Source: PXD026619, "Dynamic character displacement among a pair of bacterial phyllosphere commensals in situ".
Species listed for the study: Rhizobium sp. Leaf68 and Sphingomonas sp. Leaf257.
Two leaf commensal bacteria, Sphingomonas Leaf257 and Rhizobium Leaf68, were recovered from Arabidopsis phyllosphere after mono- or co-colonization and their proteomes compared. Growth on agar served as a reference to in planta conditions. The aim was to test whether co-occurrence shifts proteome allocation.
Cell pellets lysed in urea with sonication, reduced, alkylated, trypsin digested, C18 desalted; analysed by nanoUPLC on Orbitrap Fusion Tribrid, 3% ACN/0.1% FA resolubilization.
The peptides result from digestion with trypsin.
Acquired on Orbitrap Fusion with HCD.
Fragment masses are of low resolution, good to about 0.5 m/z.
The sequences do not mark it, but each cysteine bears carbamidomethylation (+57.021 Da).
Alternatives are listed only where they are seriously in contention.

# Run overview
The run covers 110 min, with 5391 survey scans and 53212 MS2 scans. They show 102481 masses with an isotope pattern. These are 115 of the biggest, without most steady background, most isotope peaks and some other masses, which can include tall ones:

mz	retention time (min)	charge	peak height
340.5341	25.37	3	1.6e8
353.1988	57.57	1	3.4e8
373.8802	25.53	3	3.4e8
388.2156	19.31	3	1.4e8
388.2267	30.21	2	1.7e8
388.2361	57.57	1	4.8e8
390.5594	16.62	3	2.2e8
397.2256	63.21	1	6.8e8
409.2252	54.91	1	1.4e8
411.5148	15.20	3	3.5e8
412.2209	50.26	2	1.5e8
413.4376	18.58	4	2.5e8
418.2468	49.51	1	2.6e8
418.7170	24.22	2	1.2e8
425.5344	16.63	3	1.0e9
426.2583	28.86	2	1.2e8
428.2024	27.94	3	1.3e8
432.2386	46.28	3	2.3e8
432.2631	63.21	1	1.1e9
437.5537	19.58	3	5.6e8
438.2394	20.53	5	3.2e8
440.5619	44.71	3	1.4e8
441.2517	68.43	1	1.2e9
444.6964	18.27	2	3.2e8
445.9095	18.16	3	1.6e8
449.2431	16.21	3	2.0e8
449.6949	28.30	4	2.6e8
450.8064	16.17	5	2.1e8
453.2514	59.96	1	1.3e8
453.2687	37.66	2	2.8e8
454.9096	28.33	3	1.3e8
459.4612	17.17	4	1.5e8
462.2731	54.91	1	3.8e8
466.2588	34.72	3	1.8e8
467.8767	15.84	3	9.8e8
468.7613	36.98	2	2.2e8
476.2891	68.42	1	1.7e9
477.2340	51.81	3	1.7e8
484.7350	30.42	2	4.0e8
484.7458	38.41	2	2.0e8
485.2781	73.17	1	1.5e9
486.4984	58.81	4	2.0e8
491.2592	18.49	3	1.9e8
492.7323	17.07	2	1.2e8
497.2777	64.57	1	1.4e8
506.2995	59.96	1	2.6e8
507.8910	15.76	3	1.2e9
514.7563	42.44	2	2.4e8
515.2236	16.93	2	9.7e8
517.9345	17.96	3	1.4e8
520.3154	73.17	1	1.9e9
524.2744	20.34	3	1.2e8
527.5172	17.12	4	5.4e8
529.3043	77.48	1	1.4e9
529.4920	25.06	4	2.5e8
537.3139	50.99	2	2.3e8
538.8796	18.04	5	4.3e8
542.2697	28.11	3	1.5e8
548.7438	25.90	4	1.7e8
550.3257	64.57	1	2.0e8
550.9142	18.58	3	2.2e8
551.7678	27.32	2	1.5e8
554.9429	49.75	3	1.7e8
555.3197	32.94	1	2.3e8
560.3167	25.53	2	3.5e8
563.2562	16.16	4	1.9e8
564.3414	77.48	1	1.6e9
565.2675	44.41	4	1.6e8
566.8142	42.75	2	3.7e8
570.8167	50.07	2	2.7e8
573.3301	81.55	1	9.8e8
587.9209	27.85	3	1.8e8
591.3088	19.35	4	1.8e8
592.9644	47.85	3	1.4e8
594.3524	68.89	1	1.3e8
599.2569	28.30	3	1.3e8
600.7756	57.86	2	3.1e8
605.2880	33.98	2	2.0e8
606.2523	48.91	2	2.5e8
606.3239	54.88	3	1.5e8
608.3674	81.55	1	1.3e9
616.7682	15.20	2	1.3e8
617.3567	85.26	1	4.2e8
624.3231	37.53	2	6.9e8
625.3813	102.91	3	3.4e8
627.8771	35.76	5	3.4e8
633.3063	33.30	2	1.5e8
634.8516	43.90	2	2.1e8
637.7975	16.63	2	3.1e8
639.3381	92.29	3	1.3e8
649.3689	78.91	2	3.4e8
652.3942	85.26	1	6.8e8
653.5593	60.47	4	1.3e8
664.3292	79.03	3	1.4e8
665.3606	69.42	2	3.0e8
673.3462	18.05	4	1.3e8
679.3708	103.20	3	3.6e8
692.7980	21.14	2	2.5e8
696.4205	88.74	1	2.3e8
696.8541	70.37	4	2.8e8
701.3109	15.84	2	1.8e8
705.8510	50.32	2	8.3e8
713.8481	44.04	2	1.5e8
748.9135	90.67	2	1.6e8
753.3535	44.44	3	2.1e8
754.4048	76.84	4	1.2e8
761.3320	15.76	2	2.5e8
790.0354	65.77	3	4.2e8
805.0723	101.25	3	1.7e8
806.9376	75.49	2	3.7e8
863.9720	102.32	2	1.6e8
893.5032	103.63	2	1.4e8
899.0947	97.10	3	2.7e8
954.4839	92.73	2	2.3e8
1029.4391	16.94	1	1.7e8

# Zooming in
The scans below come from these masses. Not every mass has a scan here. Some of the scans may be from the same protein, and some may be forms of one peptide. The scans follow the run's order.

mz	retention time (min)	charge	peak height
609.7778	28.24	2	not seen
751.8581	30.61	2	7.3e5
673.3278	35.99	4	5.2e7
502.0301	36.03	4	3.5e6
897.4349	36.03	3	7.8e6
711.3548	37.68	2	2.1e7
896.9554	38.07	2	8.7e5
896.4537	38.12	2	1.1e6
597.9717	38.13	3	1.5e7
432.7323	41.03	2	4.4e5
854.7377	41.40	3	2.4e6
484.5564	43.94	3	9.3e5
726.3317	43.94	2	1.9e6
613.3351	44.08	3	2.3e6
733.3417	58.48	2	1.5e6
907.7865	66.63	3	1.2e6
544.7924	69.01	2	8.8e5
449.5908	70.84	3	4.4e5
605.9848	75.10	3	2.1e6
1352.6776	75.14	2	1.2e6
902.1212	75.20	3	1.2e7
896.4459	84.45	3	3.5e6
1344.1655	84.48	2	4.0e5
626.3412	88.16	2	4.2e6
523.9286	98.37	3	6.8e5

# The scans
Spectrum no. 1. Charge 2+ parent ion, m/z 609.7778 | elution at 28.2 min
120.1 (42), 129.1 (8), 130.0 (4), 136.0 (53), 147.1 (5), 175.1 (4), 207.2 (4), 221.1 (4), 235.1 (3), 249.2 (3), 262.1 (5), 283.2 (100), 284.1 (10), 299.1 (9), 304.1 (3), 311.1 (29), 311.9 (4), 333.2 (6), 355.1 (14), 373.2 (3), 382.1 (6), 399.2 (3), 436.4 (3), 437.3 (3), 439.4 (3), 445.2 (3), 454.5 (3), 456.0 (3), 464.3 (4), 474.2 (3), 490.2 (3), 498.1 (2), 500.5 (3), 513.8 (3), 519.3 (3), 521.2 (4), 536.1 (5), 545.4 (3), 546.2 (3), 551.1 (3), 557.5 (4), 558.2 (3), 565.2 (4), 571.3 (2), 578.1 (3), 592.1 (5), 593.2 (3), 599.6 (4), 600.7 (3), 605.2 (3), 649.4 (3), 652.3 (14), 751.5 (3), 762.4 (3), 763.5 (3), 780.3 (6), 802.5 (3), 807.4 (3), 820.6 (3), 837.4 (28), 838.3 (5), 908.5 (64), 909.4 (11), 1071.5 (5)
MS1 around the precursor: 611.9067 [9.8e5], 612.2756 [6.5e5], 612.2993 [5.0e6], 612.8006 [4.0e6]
Best hit: FYAGQSTMADK
Estimated confidence: 99%
Annotated peaks:
- 129.1: y1-H2O
- 136.0: immonium Y
- 147.1: y1
- 262.1: y2
- 283.2: a2
- 311.1: b2
- 333.2: y3
- 382.1: b3
- 464.3: y4
- 565.2: y5
- 652.3: y6
- 762.4: y7-H2O
- 780.3: y7
- 837.4: y8
- 838.3: y8 isotope
- 908.5: y9
- 909.4: y9 isotope
- 1071.5: y10

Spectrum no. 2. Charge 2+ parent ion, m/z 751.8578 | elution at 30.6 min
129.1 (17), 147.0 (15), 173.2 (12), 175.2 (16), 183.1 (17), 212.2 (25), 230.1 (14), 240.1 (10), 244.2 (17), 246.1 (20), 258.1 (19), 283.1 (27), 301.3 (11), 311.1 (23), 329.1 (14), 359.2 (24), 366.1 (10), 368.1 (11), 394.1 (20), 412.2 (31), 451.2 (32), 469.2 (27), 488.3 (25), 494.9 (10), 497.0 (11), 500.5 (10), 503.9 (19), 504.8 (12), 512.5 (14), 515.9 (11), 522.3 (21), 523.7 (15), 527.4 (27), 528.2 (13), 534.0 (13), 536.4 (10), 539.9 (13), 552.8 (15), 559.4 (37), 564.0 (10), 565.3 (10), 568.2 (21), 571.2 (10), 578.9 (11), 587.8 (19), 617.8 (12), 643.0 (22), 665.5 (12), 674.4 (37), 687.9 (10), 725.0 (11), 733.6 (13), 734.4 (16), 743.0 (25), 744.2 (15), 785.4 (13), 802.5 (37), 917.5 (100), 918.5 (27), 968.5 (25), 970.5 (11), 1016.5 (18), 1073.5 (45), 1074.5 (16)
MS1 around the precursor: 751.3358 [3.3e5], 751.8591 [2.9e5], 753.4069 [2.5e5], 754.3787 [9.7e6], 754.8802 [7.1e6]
Best hit: EAGATGVDQDAEIAR
Estimated confidence: 99%
Annotated peaks:
- 173.2: a2
- 175.2: y1
- 183.1: b2-H2O
- 230.1: a3
- 240.1: b3-H2O
- 246.1: y2
- 258.1: b3
- 311.1: b4-H2O
- 329.1: b4
- 359.2: y3
- 412.2: b5-H2O
- 469.2: b6-H2O
- 488.3: y4
- 559.4: y5
- 568.2: b7-H2O
- 587.8: y11 2+
- 674.4: y6
- 743.0: precursor-H2O 2+
- 785.4: y7-NH3
- 802.5: y7
- 917.5: y8
- 918.5: y8 isotope
- 1016.5: y9
- 1073.5: y10
- 1074.5: y10 isotope

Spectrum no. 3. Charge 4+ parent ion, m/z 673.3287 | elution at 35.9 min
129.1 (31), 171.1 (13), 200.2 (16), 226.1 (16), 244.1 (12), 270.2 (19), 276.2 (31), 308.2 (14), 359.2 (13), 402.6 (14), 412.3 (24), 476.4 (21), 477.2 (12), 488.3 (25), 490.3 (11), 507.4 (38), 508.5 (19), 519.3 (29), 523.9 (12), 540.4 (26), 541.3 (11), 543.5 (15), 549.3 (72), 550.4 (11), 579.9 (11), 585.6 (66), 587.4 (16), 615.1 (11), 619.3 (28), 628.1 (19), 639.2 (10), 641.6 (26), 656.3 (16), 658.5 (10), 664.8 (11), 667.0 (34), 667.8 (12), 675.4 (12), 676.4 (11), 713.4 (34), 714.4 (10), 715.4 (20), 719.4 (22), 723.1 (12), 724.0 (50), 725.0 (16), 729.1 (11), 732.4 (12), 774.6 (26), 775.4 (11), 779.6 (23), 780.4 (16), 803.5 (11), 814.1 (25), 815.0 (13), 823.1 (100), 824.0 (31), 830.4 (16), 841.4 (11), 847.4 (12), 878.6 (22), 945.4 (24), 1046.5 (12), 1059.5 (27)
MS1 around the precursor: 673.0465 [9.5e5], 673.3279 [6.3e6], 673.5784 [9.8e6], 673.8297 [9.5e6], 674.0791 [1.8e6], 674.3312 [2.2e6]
Best hit: KAPPLPAGADQPTNYAEQQGHGGETR
Estimated confidence: 99%
Annotated peaks:
- 200.2: b2
- 276.2: y2
- 402.6: b9 2+
- 490.3: b5-NH3
- 507.4: b5
- 519.3: y5
- 523.9: b11 2+
- 549.3: y15 3+
- 585.6: y11 2+ or y16-H2O 3+
- 587.4: b6-NH3
- 656.3: y6
- 675.4: b7
- 713.4: y7
- 724.0: y13 2+
- 732.4: b8
- 774.6: y14 2+
- 803.5: b9
- 823.1: y15 2+
- 841.4: y8
- 1046.5: b11

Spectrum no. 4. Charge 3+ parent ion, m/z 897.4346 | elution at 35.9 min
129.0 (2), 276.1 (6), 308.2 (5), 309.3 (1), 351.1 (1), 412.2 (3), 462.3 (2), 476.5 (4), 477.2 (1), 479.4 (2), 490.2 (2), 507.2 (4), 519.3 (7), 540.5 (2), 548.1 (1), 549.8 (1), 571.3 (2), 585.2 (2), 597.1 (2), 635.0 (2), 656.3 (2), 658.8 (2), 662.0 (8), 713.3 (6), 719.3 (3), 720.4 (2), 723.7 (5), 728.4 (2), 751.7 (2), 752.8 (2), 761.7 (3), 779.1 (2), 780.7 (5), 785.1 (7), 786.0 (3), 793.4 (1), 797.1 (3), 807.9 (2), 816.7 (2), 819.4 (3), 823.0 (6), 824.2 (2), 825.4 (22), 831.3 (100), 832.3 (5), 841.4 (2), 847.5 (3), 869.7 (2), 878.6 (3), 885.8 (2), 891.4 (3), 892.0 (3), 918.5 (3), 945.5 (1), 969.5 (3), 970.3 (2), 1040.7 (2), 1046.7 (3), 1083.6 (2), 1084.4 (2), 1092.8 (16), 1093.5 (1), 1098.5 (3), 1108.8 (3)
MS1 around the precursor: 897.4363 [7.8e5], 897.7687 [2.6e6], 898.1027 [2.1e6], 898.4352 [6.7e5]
Same neutral mass as scan 3, in a different charge state and at about the same time. Recurring here: that scan's b11, y2, y5, y6, y7, y8, y13 2+ and y15 2+.
Best hit: KAPPLPAGADQPTNYAEQQGHGGETR
Estimated confidence: 99%
Annotated peaks:
- 276.1: y2
- 462.3: y4
- 507.2: b5
- 519.3: y5
- 656.3: y6
- 713.3: y7
- 723.7: y13 2+
- 797.1: b16 2+
- 823.0: y15 2+
- 825.4: y24-H2O 3+ or y24-NH3 3+
- 831.3: y24 3+
- 841.4: y8
- 918.5: b10
- 969.5: y9
- 970.3: y9 isotope
- 1046.7: b11
- 1083.6: y21-H2O 2+
- 1092.8: y21 2+
- 1098.5: y10

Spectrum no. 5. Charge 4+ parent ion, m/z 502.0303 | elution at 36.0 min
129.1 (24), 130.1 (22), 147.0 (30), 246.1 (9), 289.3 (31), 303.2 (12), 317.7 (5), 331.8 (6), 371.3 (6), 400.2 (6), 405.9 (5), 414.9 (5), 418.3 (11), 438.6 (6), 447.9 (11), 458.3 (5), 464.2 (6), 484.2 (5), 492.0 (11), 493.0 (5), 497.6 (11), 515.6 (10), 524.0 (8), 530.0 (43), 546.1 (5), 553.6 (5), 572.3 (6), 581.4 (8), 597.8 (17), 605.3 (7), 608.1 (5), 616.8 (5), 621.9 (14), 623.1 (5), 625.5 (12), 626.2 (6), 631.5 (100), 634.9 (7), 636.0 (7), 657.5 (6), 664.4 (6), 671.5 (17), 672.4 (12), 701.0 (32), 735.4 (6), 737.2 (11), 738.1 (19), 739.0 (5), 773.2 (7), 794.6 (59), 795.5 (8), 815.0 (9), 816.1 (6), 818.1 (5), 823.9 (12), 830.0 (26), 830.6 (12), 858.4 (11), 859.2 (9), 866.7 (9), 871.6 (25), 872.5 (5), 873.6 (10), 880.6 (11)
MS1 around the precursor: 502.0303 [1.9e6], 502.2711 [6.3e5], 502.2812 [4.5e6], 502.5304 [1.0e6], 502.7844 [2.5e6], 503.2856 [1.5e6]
Best hit: LTRPHGVERPVVMDATVK
Estimated confidence: 99%
Annotated peaks:
- 129.1: y1-H2O
- 147.0: y1
- 246.1: y2
- 303.2: b5 2+
- 331.8: b6 2+
- 371.3: b3
- 400.2: y4-H2O
- 418.3: y4
- 497.6: precursor-H2O 4+
- 524.0: b9 2+
- 530.0: b14 3+
- 572.3: b10 2+
- 597.8: y16 3+
- 605.3: b5
- 621.9: b11 2+
- 631.5: y17 3+
- 664.4: y6
- 671.5: b12 2+
- 701.0: y13 2+
- 737.2: b13 2+
- 794.6: b14 2+
- 818.1: y15 2+
- 830.0: b15 2+
- 871.6: b16-H2O 2+
- 873.6: b8-NH3
- 880.6: b16 2+

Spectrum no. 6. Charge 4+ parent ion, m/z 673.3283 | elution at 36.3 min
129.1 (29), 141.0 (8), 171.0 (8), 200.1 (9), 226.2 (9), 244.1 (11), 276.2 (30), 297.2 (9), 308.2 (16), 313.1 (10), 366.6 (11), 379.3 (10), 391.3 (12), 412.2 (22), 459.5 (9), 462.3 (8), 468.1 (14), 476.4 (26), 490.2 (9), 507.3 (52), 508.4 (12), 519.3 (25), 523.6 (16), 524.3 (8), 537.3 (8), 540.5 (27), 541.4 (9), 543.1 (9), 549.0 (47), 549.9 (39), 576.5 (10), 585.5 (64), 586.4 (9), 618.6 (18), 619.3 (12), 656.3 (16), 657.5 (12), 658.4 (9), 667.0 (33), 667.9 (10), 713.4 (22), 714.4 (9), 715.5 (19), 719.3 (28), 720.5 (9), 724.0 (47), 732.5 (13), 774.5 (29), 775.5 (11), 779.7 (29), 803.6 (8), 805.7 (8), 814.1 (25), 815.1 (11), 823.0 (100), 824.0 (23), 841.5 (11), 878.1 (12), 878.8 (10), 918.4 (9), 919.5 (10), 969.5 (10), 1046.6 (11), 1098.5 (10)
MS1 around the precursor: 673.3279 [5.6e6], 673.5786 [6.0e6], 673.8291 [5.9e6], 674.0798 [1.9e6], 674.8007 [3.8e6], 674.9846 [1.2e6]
The same precursor as scan 3 and at about the same time. The peaks in common include that scan's y5, y6, y7, y8, y13 2+, y14 2+, y15 2+ and y15 3+.
Best hit: KAPPLPAGADQPTNYAEQQGHGGETR
Estimated confidence: 99%
Annotated peaks:
- 200.1: b2
- 276.2: y2
- 297.2: b3
- 462.3: y4
- 507.3: b5
- 508.4: b5 isotope
- 519.3: y5
- 524.3: b11 2+
- 549.0: y15 3+
- 585.5: y11 2+
- 656.3: y6
- 667.0: y12 2+
- 713.4: y7
- 724.0: y13 2+
- 732.5: b8
- 774.5: y14 2+
- 803.6: b9
- 823.0: y15 2+
- 841.5: y8
- 969.5: y9
- 1046.6: b11
- 1098.5: y10

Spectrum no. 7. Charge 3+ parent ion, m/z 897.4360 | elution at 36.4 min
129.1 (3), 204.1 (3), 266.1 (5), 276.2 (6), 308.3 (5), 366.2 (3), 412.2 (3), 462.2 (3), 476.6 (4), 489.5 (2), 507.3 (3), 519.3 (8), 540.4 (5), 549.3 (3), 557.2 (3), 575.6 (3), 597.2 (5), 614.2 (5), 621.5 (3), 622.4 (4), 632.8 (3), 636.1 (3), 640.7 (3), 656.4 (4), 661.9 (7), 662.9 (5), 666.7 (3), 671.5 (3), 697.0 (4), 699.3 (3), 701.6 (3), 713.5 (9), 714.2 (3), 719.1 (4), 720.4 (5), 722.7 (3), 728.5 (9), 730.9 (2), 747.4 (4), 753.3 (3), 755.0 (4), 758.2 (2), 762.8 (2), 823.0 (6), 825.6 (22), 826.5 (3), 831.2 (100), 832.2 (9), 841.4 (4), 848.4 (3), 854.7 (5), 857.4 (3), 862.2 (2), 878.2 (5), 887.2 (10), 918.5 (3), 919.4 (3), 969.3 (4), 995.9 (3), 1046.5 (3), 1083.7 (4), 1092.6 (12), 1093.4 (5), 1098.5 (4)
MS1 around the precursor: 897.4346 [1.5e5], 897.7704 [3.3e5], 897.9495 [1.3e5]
Same neutral mass as scan 3, at another charge. The peaks in common include that scan's b5, b11, y2, y5, y6, y7, y8 and y15 2+.
Best hit: KAPPLPAGADQPTNYAEQQGHGGETR
Estimated confidence: 99%
Annotated peaks:
- 276.2: y2
- 462.2: y4
- 507.3: b5
- 519.3: y5
- 656.4: y6
- 713.5: y7
- 823.0: y15 2+
- 831.2: y24 3+
- 841.4: y8
- 887.2: y16 2+
- 918.5: b10
- 1046.5: b11
- 1092.6: y21 2+
- 1098.5: y10

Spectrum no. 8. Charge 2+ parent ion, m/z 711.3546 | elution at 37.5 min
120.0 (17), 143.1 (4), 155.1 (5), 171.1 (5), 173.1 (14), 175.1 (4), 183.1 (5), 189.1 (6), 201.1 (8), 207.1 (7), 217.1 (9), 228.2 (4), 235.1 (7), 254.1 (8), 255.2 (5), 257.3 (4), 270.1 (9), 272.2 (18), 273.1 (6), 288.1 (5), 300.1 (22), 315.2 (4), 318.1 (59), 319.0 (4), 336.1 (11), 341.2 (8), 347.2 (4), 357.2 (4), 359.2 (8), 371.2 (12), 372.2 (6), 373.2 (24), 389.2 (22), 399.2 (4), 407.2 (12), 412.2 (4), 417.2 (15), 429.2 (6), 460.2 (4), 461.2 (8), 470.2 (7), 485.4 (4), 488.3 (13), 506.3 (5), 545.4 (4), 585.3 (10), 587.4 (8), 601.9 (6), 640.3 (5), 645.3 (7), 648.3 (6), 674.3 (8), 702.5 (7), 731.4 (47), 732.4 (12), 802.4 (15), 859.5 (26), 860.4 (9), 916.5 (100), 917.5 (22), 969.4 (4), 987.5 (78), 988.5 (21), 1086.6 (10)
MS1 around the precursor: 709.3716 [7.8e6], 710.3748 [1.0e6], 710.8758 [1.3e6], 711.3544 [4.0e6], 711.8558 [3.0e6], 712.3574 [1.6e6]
Best hit: FSTVAGGAGSVDTPR
Estimated confidence: 99%
Annotated peaks:
- 175.1: y1
- 207.1: a2
- 217.1: b2-H2O
- 235.1: b2
- 254.1: y2-H2O
- 272.2: y2
- 318.1: b3-H2O
- 336.1: b3
- 373.2: y3
- 407.2: a4
- 417.2: b4-H2O
- 470.2: y4-H2O
- 488.3: y4 or b5-H2O
- 506.3: b5
- 545.4: b6-H2O
- 585.3: y13-H2O 2+
- 587.4: y5
- 674.3: y6
- 702.5: precursor-H2O 2+
- 731.4: y7
- 732.4: y7 isotope
- 802.4: y8
- 859.5: y9
- 860.4: y9 isotope
- 916.5: y10
- 917.5: y10 isotope
- 969.4: y11-H2O
- 987.5: y11
- 988.5: y11 isotope
- 1086.6: y12

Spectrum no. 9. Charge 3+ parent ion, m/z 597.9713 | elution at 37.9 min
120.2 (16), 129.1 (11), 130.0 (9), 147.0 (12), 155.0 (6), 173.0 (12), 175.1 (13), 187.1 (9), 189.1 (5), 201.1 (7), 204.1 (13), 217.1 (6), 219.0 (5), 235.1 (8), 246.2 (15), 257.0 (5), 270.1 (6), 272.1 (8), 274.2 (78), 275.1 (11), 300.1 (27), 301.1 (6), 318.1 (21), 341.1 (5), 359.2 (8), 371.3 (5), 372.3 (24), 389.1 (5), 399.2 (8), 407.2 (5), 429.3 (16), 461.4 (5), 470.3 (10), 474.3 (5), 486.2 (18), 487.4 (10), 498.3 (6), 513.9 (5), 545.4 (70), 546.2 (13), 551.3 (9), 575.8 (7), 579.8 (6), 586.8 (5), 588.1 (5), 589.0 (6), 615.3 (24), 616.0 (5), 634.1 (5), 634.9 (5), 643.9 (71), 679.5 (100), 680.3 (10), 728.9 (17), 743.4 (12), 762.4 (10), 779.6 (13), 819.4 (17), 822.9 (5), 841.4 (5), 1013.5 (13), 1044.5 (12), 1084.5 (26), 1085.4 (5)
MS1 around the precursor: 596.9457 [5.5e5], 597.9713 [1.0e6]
Relative to scan 8, the neutral mass is about 370.20 Da heavier. Shared peaks include that scan's b2 and y1. Shifted by that mass: that scan's y3 to 743.4 (y6 here), y6 to 1044.5 (y9 here).
Best hit: FSTVAGGAGSVDTPRDVR
Estimated confidence: 99%
Annotated peaks:
- 120.2: immonium F
- 175.1: y1
- 217.1: b2-H2O
- 235.1: b2
- 274.2: y2
- 318.1: b3-H2O
- 372.3: y6 2+ or y3-NH3
- 389.1: y3
- 407.2: a4
- 486.2: y15 3+
- 545.4: y4
- 546.2: y4 isotope
- 551.3: y10 2+
- 575.8: b13 2+
- 586.8: y11 2+
- 615.3: y12 2+ or b14-H2O 2+
- 643.9: y13 2+
- 679.5: y14 2+
- 728.9: y15 2+
- 743.4: y6
- 779.6: y16 2+
- 822.9: y17 2+
- 841.4: y7-NH3
- 1044.5: y9
- 1084.5: y10-NH3
- 1085.4: y10-NH3 isotope

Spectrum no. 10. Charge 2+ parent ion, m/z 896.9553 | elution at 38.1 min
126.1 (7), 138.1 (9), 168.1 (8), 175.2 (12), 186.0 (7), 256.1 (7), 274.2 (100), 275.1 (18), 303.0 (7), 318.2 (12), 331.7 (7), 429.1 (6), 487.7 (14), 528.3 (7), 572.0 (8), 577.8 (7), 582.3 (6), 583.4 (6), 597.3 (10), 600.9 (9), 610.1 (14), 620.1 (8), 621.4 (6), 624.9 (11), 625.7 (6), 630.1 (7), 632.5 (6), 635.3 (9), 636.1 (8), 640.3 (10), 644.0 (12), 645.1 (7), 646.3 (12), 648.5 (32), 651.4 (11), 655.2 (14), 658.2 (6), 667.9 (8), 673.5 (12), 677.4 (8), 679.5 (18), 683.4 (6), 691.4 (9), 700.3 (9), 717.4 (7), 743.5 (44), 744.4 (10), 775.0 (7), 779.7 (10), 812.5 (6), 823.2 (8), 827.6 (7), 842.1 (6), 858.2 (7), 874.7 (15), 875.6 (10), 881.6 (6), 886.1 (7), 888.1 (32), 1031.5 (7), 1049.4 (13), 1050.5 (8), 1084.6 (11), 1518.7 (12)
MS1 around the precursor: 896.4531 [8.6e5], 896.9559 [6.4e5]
Best hit: FSTVAGGAGSVDTPRDVR with an M+1 precursor
Estimated confidence: 99%
Annotated peaks:
- 175.2: y1
- 274.2: y2
- 318.2: b3-H2O
- 528.3: y4-NH3
- 577.8: y11-H2O 2+
- 644.0: y13 2+
- 679.5: y14 2+
- 691.4: b8
- 743.5: y6
- 744.4: y6 isotope
- 779.7: y16 2+
- 823.2: y17 2+
- 1031.5: b12-H2O
- 1049.4: b12
- 1050.5: b12 isotope
- 1084.6: y10-NH3
- 1518.7: b16

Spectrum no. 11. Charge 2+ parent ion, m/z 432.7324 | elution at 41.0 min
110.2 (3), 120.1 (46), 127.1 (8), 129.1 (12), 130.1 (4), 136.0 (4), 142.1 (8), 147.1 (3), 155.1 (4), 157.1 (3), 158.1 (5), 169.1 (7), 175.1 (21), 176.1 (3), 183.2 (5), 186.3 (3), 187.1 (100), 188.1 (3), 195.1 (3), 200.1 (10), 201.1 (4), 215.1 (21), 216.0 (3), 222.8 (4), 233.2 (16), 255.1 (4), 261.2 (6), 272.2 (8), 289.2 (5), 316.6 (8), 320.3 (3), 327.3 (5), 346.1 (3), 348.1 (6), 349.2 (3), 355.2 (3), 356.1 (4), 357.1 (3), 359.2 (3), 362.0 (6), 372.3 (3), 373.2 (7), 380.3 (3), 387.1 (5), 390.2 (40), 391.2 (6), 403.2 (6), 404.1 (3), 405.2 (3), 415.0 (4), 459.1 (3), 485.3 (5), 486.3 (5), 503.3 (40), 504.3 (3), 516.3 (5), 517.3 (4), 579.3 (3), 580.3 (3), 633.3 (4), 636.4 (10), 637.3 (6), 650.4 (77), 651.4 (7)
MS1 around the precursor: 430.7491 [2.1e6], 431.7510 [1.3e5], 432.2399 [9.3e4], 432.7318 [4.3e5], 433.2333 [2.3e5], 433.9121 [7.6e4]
Best hit: DVFLTNR
Estimated confidence: 90%
Annotated peaks:
- 120.1: immonium F
- 157.1: y1-H2O
- 158.1: y1-NH3
- 175.1: y1
- 187.1: a2
- 215.1: b2
- 272.2: y2-NH3
- 289.2: y2
- 372.3: y3-H2O
- 373.2: y3-NH3
- 390.2: y3
- 391.2: y3 isotope
- 485.3: y4-H2O
- 486.3: y4-NH3
- 503.3: y4
- 504.3: y4 isotope
- 633.3: y5-NH3
- 650.4: y5
- 651.4: y5 isotope

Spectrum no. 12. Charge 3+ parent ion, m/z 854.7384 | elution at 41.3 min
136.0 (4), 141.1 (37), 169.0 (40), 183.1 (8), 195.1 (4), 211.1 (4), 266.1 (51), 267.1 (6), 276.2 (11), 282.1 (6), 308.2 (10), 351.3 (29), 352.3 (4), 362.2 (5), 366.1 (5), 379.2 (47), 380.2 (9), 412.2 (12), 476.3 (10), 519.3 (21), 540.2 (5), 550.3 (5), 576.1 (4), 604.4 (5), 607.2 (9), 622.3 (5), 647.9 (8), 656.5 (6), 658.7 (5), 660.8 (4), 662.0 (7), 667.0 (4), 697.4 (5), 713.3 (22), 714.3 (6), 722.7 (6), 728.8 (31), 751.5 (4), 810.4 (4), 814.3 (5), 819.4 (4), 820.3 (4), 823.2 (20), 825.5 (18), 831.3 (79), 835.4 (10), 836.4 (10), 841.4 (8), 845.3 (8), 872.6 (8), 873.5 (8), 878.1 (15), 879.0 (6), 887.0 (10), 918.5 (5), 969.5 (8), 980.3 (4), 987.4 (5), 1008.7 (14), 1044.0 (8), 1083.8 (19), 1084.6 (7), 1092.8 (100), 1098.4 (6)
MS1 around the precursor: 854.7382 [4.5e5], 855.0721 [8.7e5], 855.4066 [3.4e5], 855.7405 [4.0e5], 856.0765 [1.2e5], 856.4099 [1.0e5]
Relative to scan 4, this peptide measures about 128.09 Da lighter. Shared peaks include scan 4's y5, y7, y8, y9, y10, y15 2+, y21 2+ and y24 3+. Moved by the same mass: that scan's b5 to 379.2 (b4 here), b11 to 918.5 (b10 here).
Best hit: APPLPAGADQPTNYAEQQGHGGETR
Estimated confidence: 99%
Annotated peaks:
- 136.0: immonium Y
- 141.1: a2
- 169.0: b2
- 266.1: b3
- 276.2: y2
- 351.3: a4
- 379.2: b4
- 380.2: b4 isotope
- 476.3: b5
- 519.3: y5
- 604.4: b7
- 697.4: b14 2+
- 713.3: y7
- 714.3: y7 isotope
- 728.8: y21 3+
- 823.2: y15 2+
- 831.3: y24 3+
- 841.4: y8
- 878.1: y16-H2O 2+
- 887.0: y16 2+
- 918.5: b10
- 969.5: y9
- 1008.7: y19 2+
- 1044.0: y20 2+
- 1092.8: y21 2+
- 1098.4: y10

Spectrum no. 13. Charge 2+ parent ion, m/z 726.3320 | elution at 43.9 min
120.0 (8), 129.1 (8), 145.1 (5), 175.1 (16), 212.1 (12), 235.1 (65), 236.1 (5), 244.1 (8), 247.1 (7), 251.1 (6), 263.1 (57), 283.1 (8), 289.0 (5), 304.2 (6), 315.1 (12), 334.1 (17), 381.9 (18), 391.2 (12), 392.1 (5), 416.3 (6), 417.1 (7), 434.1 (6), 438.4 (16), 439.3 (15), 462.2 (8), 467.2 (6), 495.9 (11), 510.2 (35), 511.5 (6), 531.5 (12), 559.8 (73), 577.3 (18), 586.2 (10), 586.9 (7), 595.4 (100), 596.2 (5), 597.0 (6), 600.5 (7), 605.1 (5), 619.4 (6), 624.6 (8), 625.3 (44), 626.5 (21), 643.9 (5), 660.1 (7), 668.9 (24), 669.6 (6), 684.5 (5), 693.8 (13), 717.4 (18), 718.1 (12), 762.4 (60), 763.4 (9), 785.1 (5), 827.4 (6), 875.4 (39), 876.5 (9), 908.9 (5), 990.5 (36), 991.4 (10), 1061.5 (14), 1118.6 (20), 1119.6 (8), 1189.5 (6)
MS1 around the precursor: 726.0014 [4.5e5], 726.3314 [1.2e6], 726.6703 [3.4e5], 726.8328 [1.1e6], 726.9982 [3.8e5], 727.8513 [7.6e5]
Best hit: DFAGADLHDATYR
Estimated confidence: 99%
Annotated peaks:
- 120.0: immonium F
- 175.1: y1
- 235.1: a2
- 263.1: b2
- 334.1: b3
- 381.9: y6 2+
- 391.2: b4
- 438.4: y7 2+
- 462.2: b5
- 495.9: y8 2+
- 510.2: y4
- 531.5: y9 2+
- 559.8: y10 2+
- 577.3: b6
- 595.4: y11 2+
- 625.3: y5
- 626.5: y5 isotope
- 668.9: y12 2+
- 717.4: precursor-H2O 2+
- 718.1: precursor-NH3 2+
- 762.4: y6
- 763.4: y6 isotope
- 827.4: b8
- 875.4: y7
- 876.5: y7 isotope
- 990.5: y8
- 991.4: y8 isotope
- 1061.5: y9
- 1118.6: y10
- 1119.6: y10 isotope
- 1189.5: y11

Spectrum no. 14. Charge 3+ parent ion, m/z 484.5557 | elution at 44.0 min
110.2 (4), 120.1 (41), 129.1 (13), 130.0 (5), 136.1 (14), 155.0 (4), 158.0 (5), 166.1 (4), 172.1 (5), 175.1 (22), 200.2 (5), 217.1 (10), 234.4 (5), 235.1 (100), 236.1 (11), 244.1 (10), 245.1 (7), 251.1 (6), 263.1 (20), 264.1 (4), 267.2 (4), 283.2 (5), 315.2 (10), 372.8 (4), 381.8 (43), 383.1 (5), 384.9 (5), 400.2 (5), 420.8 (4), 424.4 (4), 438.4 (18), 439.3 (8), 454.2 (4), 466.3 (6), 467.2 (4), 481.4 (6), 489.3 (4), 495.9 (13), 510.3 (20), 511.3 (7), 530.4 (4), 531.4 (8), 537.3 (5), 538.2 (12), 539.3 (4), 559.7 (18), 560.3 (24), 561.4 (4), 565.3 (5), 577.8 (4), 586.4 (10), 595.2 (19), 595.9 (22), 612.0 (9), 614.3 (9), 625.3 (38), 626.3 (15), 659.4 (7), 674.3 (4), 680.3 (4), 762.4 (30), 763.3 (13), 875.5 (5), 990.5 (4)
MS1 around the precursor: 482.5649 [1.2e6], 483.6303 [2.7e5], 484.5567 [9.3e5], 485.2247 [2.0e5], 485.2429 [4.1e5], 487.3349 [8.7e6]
Same neutral mass as scan 13, at another charge and at about the same time. The peaks in common include scan 13's y6 2+, y7, y7 2+, y8, y8 2+, y9 2+, y10 2+ and y11 2+.
Best hit: DFAGADLHDATYR
Estimated confidence: 99%
Annotated peaks:
- 110.2: immonium H
- 120.1: immonium F
- 136.1: immonium Y
- 175.1: y1
- 235.1: a2
- 263.1: b2
- 381.8: y6 2+
- 438.4: y7 2+
- 495.9: y8 2+
- 510.3: y4
- 511.3: y4 isotope
- 531.4: y9 2+
- 559.7: y10 2+
- 586.4: y11-H2O 2+
- 595.2: y11 2+
- 625.3: y5
- 626.3: y5 isotope
- 762.4: y6
- 763.3: y6 isotope
- 875.5: y7
- 990.5: y8

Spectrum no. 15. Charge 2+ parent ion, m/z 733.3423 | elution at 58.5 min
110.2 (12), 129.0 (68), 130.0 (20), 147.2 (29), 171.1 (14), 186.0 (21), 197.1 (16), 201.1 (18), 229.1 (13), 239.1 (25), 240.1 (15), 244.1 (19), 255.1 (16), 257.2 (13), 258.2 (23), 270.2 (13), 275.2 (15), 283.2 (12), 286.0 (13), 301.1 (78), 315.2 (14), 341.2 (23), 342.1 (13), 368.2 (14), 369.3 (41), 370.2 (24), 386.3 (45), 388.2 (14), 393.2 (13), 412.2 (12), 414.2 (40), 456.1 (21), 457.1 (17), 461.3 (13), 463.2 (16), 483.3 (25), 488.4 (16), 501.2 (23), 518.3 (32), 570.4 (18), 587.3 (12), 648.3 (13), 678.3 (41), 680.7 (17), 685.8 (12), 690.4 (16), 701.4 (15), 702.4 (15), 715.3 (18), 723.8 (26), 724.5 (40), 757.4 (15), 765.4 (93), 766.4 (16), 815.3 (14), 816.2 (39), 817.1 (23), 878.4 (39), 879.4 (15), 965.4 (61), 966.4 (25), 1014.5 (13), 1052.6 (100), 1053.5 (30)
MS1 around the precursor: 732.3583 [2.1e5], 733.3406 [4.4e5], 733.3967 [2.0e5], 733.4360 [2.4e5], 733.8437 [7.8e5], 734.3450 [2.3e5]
Best hit: GAGDLSSLSCGWQK
Estimated confidence: 99%
Annotated peaks:
- 129.0: b2
- 147.2: y1
- 186.0: b3
- 257.2: y2-H2O
- 258.2: y2-NH3
- 275.2: y2
- 283.2: b4-H2O
- 301.1: b4
- 386.3: a5
- 414.2: b5
- 461.3: y3
- 483.3: b6-H2O or y8 2+
- 501.2: b6
- 518.3: y4
- 678.3: y5
- 701.4: b8
- 724.5: precursor-H2O 2+
- 765.4: y6
- 766.4: y6 isotope
- 878.4: y7
- 879.4: y7 isotope
- 965.4: y8
- 966.4: y8 isotope
- 1052.6: y9
- 1053.5: y9 isotope

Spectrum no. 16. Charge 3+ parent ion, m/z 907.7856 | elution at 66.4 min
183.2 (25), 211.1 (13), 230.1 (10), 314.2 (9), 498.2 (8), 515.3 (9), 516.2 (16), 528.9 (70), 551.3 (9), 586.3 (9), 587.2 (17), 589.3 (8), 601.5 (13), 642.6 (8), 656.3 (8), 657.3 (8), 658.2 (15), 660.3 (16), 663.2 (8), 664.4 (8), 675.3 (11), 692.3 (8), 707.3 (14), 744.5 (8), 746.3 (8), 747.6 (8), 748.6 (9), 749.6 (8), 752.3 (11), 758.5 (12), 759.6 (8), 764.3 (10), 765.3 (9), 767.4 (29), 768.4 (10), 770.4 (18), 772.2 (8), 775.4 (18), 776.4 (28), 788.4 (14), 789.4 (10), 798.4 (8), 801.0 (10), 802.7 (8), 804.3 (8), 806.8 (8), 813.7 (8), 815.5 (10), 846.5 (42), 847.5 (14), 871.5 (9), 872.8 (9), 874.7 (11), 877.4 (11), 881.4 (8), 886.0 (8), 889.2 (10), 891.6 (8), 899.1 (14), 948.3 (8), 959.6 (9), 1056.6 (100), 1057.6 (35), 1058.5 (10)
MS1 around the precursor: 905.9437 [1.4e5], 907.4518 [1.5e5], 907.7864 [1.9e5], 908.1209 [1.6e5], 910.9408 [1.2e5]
Best hit: QTTSDAALTM[+15.9949]TTQQGIPIADAQNSLK with an M+1 precursor
Estimated confidence: 90%
Annotated peaks:
- 230.1: b2
- 314.2: b3-NH3
- 515.3: b5-H2O
- 516.2: b5-NH3
- 528.9: y10 2+
- 586.3: b6-H2O
- 587.2: b6-NH3
- 589.3: y5
- 657.3: b7-H2O
- 660.3: y6
- 675.3: b7
- 767.4: b15-H2O 2+
- 770.4: b8-H2O
- 775.4: y7
- 776.4: b15 2+
- 788.4: b8
- 846.5: y8
- 847.5: y8 isotope
- 871.5: b9-H2O
- 881.4: b17 2+
- 959.6: y9
- 1056.6: y10
- 1057.6: y10 isotope

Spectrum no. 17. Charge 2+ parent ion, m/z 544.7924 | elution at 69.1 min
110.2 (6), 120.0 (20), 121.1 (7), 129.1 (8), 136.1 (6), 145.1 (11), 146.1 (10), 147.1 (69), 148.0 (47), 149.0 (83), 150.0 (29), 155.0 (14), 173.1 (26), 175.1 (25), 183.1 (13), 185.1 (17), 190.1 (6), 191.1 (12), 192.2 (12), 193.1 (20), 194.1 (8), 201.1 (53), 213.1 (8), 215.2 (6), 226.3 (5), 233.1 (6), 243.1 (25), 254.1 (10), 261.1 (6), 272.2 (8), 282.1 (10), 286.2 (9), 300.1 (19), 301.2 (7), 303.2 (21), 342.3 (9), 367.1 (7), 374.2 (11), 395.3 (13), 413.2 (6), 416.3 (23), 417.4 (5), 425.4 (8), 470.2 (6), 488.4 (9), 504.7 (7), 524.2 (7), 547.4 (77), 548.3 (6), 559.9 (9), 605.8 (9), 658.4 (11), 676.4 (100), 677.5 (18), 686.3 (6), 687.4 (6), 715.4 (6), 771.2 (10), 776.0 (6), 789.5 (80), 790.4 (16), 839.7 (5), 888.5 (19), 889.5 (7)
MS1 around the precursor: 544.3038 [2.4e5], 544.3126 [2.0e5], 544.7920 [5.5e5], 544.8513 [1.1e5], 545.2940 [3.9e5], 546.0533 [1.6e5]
Best hit: EAVLEMLQR
Estimated confidence: 99%
Annotated peaks:
- 173.1: a2
- 175.1: y1
- 183.1: b2-H2O
- 201.1: b2
- 272.2: a3
- 282.1: b3-H2O
- 286.2: y2-NH3
- 300.1: b3
- 303.2: y2
- 395.3: y6 2+ or b4-H2O
- 413.2: b4
- 416.3: y3
- 417.4: y3 isotope
- 524.2: b5-H2O
- 547.4: y4
- 548.3: y4 isotope
- 676.4: y5
- 677.5: y5 isotope
- 789.5: y6
- 790.4: y6 isotope
- 888.5: y7
- 889.5: y7 isotope

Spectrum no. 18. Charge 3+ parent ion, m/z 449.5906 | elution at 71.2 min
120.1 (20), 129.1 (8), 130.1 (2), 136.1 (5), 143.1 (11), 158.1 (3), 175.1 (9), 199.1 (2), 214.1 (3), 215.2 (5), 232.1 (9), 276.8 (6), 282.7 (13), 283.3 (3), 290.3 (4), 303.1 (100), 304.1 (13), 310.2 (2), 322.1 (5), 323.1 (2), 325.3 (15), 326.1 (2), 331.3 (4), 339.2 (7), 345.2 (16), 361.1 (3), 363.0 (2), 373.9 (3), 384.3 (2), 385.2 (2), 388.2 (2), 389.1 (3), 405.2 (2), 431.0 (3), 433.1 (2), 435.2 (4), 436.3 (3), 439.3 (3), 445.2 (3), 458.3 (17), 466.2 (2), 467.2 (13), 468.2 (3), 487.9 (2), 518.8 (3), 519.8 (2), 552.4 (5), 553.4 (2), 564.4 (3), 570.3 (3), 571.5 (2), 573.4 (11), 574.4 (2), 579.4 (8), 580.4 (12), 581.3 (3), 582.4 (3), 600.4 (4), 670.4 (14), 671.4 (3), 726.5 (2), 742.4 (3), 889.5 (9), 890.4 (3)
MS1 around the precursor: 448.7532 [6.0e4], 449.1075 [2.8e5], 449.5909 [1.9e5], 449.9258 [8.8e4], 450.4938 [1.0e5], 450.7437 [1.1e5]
Best hit: FYRLPPDLIGR
Estimated confidence: 99%
Annotated peaks:
- 120.1: immonium F
- 136.1: immonium Y
- 158.1: y1-NH3
- 175.1: y1
- 214.1: y2-H2O
- 215.2: y2-NH3
- 232.1: y2
- 339.2: b5 2+
- 345.2: y3
- 384.3: y7 2+
- 439.3: a3
- 458.3: y4
- 467.2: b3
- 468.2: b3 isotope
- 518.8: y9 2+
- 573.4: y5
- 574.4: y5 isotope
- 580.4: b4
- 581.3: b4 isotope
- 600.4: y10 2+
- 670.4: y6
- 671.4: y6 isotope
- 889.5: b7
- 890.4: b7 isotope

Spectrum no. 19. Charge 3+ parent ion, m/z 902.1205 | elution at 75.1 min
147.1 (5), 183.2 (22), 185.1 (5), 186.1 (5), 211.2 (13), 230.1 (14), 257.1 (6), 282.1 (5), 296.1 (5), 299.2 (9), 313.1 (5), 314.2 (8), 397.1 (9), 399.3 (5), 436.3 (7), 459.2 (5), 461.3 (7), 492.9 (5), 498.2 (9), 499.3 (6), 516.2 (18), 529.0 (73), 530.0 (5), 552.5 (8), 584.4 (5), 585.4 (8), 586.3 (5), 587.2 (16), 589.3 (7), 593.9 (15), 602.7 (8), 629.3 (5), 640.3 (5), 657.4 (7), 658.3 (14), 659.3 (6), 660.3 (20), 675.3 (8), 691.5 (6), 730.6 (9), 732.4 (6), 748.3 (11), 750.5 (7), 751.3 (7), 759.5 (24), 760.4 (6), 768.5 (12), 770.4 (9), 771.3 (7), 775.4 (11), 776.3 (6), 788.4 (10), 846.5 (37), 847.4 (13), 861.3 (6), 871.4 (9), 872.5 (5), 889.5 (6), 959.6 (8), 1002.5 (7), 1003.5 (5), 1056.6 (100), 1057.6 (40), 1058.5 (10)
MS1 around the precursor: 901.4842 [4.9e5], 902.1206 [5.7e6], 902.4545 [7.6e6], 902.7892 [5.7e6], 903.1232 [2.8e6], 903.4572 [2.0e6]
Best hit: QTTSDAALTMTTQQGIPIADAQNSLK
Estimated confidence: 99%
Annotated peaks:
- 147.1: y1
- 230.1: b2
- 313.1: b3-H2O
- 314.2: b3-NH3
- 461.3: y4
- 516.2: b5-NH3
- 529.0: y10 2+
- 585.4: y11 2+
- 587.2: b6-NH3
- 589.3: y5
- 658.3: b7-NH3
- 659.3: b7-NH3 isotope
- 660.3: y6
- 675.3: b7
- 759.5: b15-H2O 2+
- 768.5: b15 2+
- 770.4: b8-H2O
- 775.4: y7
- 776.3: y7 isotope
- 788.4: b8
- 846.5: y8
- 847.4: y8 isotope
- 871.4: b9-H2O
- 889.5: b9
- 959.6: y9
- 1002.5: b10-H2O
- 1056.6: y10
- 1057.6: y10 isotope

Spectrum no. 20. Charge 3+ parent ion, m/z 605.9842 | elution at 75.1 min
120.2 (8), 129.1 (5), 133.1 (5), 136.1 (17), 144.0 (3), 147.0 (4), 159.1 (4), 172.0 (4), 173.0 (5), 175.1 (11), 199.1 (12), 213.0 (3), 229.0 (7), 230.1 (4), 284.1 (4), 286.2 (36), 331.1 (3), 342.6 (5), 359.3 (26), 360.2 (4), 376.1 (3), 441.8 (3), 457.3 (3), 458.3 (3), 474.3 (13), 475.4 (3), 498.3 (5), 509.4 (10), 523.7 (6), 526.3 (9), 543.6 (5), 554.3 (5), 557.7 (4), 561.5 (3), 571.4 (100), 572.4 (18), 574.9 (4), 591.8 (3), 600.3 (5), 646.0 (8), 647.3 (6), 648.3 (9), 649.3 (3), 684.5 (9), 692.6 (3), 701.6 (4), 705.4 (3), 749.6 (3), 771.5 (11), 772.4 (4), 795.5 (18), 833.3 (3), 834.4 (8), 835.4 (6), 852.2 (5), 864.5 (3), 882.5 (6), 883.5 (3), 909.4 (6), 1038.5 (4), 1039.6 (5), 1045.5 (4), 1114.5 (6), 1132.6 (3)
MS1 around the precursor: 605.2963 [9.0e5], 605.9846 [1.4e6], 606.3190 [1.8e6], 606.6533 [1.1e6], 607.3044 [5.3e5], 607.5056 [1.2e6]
Best hit: AGLFHPTTGYSLPDAIR
Estimated confidence: 99%
Annotated peaks:
- 120.2: immonium F
- 129.1: b2
- 136.1: immonium Y
- 175.1: y1
- 286.2: y5 2+
- 359.3: y3
- 360.2: y3 isotope
- 441.8: b9 2+
- 457.3: y4-NH3
- 474.3: y4
- 475.4: y4 isotope
- 498.3: a5
- 526.3: b5
- 571.4: y5
- 572.4: y5 isotope
- 646.0: y12 2+
- 684.5: y6
- 771.5: y7
- 772.4: y7 isotope
- 882.5: b9
- 883.5: b9 isotope
- 1045.5: b10
- 1132.6: b11

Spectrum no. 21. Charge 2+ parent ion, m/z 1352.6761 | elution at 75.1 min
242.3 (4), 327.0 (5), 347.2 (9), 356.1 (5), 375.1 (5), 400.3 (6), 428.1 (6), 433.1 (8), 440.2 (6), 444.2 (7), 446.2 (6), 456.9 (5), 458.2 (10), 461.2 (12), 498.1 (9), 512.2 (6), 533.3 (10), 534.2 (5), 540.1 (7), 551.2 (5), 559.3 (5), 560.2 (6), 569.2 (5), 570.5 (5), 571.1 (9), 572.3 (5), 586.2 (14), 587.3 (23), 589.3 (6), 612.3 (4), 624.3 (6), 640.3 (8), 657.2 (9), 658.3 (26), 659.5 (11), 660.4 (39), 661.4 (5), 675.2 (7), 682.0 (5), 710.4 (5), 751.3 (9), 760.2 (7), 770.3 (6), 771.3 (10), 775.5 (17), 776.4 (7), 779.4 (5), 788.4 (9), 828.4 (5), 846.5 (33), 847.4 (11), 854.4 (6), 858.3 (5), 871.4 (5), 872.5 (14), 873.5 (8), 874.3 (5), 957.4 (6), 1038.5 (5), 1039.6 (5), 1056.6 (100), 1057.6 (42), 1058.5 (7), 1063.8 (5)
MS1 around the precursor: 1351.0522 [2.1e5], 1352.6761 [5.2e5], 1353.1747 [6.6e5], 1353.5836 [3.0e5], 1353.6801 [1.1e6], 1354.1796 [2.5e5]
Same neutral mass as scan 19, at another charge and at about the same time. Shared peaks include that scan's b7, b8, y4, y5, y6, y7, y8 and y10.
Best hit: QTTSDAALTMTTQQGIPIADAQNSLK
Estimated confidence: 90%
Annotated peaks:
- 242.3: y2-H2O
- 347.2: y3
- 400.3: b4-H2O
- 461.2: y4
- 533.3: b5
- 534.2: b5 isotope
- 586.2: b6-H2O
- 587.3: b6-NH3
- 589.3: y5
- 657.2: b7-H2O
- 658.3: b7-NH3
- 659.5: b7-NH3 isotope
- 660.4: y6
- 661.4: y6 isotope
- 675.2: b7
- 770.3: b8-H2O
- 771.3: b8-NH3
- 775.5: y7
- 776.4: y7 isotope
- 788.4: b8
- 828.4: y8-H2O
- 846.5: y8
- 847.4: y8 isotope
- 871.4: b9-H2O
- 872.5: b9-NH3
- 873.5: b9-NH3 isotope
- 1039.6: y10-NH3
- 1056.6: y10
- 1057.6: y10 isotope

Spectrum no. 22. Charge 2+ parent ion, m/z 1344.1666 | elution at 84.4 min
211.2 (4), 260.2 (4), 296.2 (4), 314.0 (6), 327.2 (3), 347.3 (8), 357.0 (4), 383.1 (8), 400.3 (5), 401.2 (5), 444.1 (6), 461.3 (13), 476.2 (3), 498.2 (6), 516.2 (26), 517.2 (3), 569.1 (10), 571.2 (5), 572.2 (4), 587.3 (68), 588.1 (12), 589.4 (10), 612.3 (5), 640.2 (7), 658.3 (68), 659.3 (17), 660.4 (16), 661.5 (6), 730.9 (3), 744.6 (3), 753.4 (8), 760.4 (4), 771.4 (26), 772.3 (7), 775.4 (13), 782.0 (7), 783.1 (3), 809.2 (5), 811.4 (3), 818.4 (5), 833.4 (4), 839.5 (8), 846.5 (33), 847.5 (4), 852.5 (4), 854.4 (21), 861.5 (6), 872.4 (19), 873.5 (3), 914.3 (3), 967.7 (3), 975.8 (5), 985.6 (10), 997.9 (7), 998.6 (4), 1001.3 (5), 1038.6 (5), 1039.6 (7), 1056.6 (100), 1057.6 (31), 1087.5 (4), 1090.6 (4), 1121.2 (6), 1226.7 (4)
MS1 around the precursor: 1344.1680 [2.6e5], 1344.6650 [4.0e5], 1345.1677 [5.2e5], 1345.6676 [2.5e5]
Relative to scan 21, the neutral mass is about 17.02 Da lighter. Shared peaks include scan 21's y3, y4, y5, y6, y7, y8 and y10. Moved by the same mass: that scan's b5 to 516.2, b7 to 658.3, b8 to 771.4.
Best hit: [-17.0265]-QTTSDAALTMTTQQGIPIADAQNSLK
Estimated confidence: 99%
Annotated peaks:
- 260.2: y2
- 296.2: b3-H2O
- 347.3: y3
- 383.1: b4-H2O
- 401.2: b4
- 461.3: y4
- 498.2: b5-H2O
- 516.2: b5
- 517.2: b5 isotope
- 569.1: b6-H2O
- 587.3: b6
- 588.1: b6 isotope
- 589.4: y5
- 640.2: b7-H2O
- 658.3: b7
- 659.3: b7 isotope
- 660.4: y6
- 661.5: y6 isotope
- 753.4: b8-H2O
- 771.4: b8
- 772.3: b8 isotope
- 775.4: y7
- 846.5: y8
- 847.5: y8 isotope
- 854.4: b9-H2O
- 872.4: b9
- 873.5: b9 isotope
- 1038.6: y10-H2O
- 1039.6: y10-NH3
- 1056.6: y10
- 1057.6: y10 isotope
- 1087.5: b11-NH3
- 1226.7: y12

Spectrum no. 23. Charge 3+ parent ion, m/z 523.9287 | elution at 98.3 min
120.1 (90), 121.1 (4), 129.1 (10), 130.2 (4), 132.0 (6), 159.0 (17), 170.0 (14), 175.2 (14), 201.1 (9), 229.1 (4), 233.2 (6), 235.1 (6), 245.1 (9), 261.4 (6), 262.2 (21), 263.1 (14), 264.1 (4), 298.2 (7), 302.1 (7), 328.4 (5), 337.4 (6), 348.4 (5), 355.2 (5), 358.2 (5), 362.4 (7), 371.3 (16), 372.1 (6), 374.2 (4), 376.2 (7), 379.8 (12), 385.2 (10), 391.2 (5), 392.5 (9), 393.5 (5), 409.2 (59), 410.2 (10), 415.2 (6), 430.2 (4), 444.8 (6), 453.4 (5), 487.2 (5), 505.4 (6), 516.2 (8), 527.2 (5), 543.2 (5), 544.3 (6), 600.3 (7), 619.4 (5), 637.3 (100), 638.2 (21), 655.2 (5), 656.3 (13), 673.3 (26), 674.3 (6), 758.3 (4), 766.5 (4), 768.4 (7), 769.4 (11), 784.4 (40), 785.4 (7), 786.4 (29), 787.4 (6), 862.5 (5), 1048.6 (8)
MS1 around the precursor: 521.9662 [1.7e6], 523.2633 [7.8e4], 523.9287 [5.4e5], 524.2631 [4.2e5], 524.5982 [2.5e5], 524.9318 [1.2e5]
Best hit: WGKGDELFDLFSR
Estimated confidence: 99%
Annotated peaks:
- 120.1: immonium F
- 159.0: immonium W
- 175.2: y1
- 245.1: y2-NH3
- 262.2: y2
- 337.4: b6 2+
- 355.2: b3-NH3
- 391.2: y3-H2O
- 392.5: y6 2+
- 409.2: y3
- 410.2: y3 isotope
- 527.2: b5-NH3
- 544.3: b5
- 619.4: y5-H2O
- 637.3: y5
- 638.2: y5 isotope
- 656.3: b6-NH3
- 673.3: b6
- 674.3: b6 isotope
- 766.5: y6-H2O
- 768.4: b7-H2O
- 769.4: b7-NH3
- 784.4: y6
- 785.4: y6 isotope
- 786.4: b7
- 787.4: b7 isotope
- 1048.6: b9

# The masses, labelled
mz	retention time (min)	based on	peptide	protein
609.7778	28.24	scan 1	FYAGQSTMADK	Lycopene cyclase (A0A147IX03)
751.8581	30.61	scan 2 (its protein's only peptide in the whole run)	EAGATGVDQDAEIAR	Glycosyltransferase RgtA/B/C/D-like domain-containing protein (A0A147HRI9) (rests on one peptide)
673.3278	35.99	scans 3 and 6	KAPPLPAGADQPTNYAEQQGHGGETR	Catalase (A0A7Y7QYC4)
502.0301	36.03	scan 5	LTRPHGVERPVVMDATVK	Lycopene cyclase (A0A147IX03)
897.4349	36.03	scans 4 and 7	KAPPLPAGADQPTNYAEQQGHGGETR	Catalase (A0A7Y7QYC4)
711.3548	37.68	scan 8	FSTVAGGAGSVDTPR	a variant or close relative of Catalase (A0A7Y7QYC4)
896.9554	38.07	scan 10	FSTVAGGAGSVDTPRDVR with an M+1 precursor	a variant or close relative of Catalase (A0A7Y7QYC4)
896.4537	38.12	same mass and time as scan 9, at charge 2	FSTVAGGAGSVDTPRDVR	a variant or close relative of Catalase (A0A7Y7QYC4)
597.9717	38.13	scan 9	FSTVAGGAGSVDTPRDVR	a variant or close relative of Catalase (A0A7Y7QYC4)
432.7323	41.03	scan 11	DVFLTNR	prephenate dehydrogenase (A0A147IX01)
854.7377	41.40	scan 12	APPLPAGADQPTNYAEQQGHGGETR	Catalase (A0A7Y7QYC4)
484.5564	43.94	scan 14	DFAGADLHDATYR	Lycopene cyclase (A0A147IX03)
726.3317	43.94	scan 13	DFAGADLHDATYR	Lycopene cyclase (A0A147IX03)
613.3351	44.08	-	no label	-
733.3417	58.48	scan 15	GAGDLSSLSCGWQK	Lycopene cyclase (A0A147IX03)
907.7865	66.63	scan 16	QTTSDAALTM[+15.9949]TTQQGIPIADAQNSLK with an M+1 precursor	Catalase (A0A7Y7QYC4)
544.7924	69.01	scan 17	EAVLEMLQR	prephenate dehydrogenase (A0A147IX01)
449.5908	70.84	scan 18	FYRLPPDLIGR	Lycopene cyclase (A0A147IX03)
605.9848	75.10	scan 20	AGLFHPTTGYSLPDAIR	Lycopene cyclase (A0A147IX03)
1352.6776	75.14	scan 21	QTTSDAALTMTTQQGIPIADAQNSLK	Catalase (A0A7Y7QYC4)
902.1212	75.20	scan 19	QTTSDAALTMTTQQGIPIADAQNSLK	Catalase (A0A7Y7QYC4)
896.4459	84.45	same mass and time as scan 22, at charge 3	[-17.0265]-QTTSDAALTMTTQQGIPIADAQNSLK	Catalase (A0A7Y7QYC4)
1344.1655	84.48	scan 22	[-17.0265]-QTTSDAALTMTTQQGIPIADAQNSLK	Catalase (A0A7Y7QYC4)
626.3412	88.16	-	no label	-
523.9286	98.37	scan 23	WGKGDELFDLFSR	prephenate dehydrogenase (A0A147IX01)

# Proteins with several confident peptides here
- Scans 1, 5, 13, 14, 15, 18 and 20: 6 peptides of Lycopene cyclase (SB4_07295, A0A147IX03, Sphingomonas sanguinis). These scans cover residues 143-156, 164-181, 269-285, 295-307 and 342-363 of its 390 residues.
- Scans 3, 4, 6, 7, 8, 9, 10, 12, 16, 19, 21 and 22: 5 peptides of Catalase (HKX05_19820, A0A7Y7QYC4, Sphingomonas sanguinis) or of its close relatives.
- Scans 11, 17 and 23: 3 peptides of prephenate dehydrogenase (SB4_08115, A0A147IX01, Sphingomonas sanguinis). These scans cover residues 236-251 and 265-277 of its 303 residues.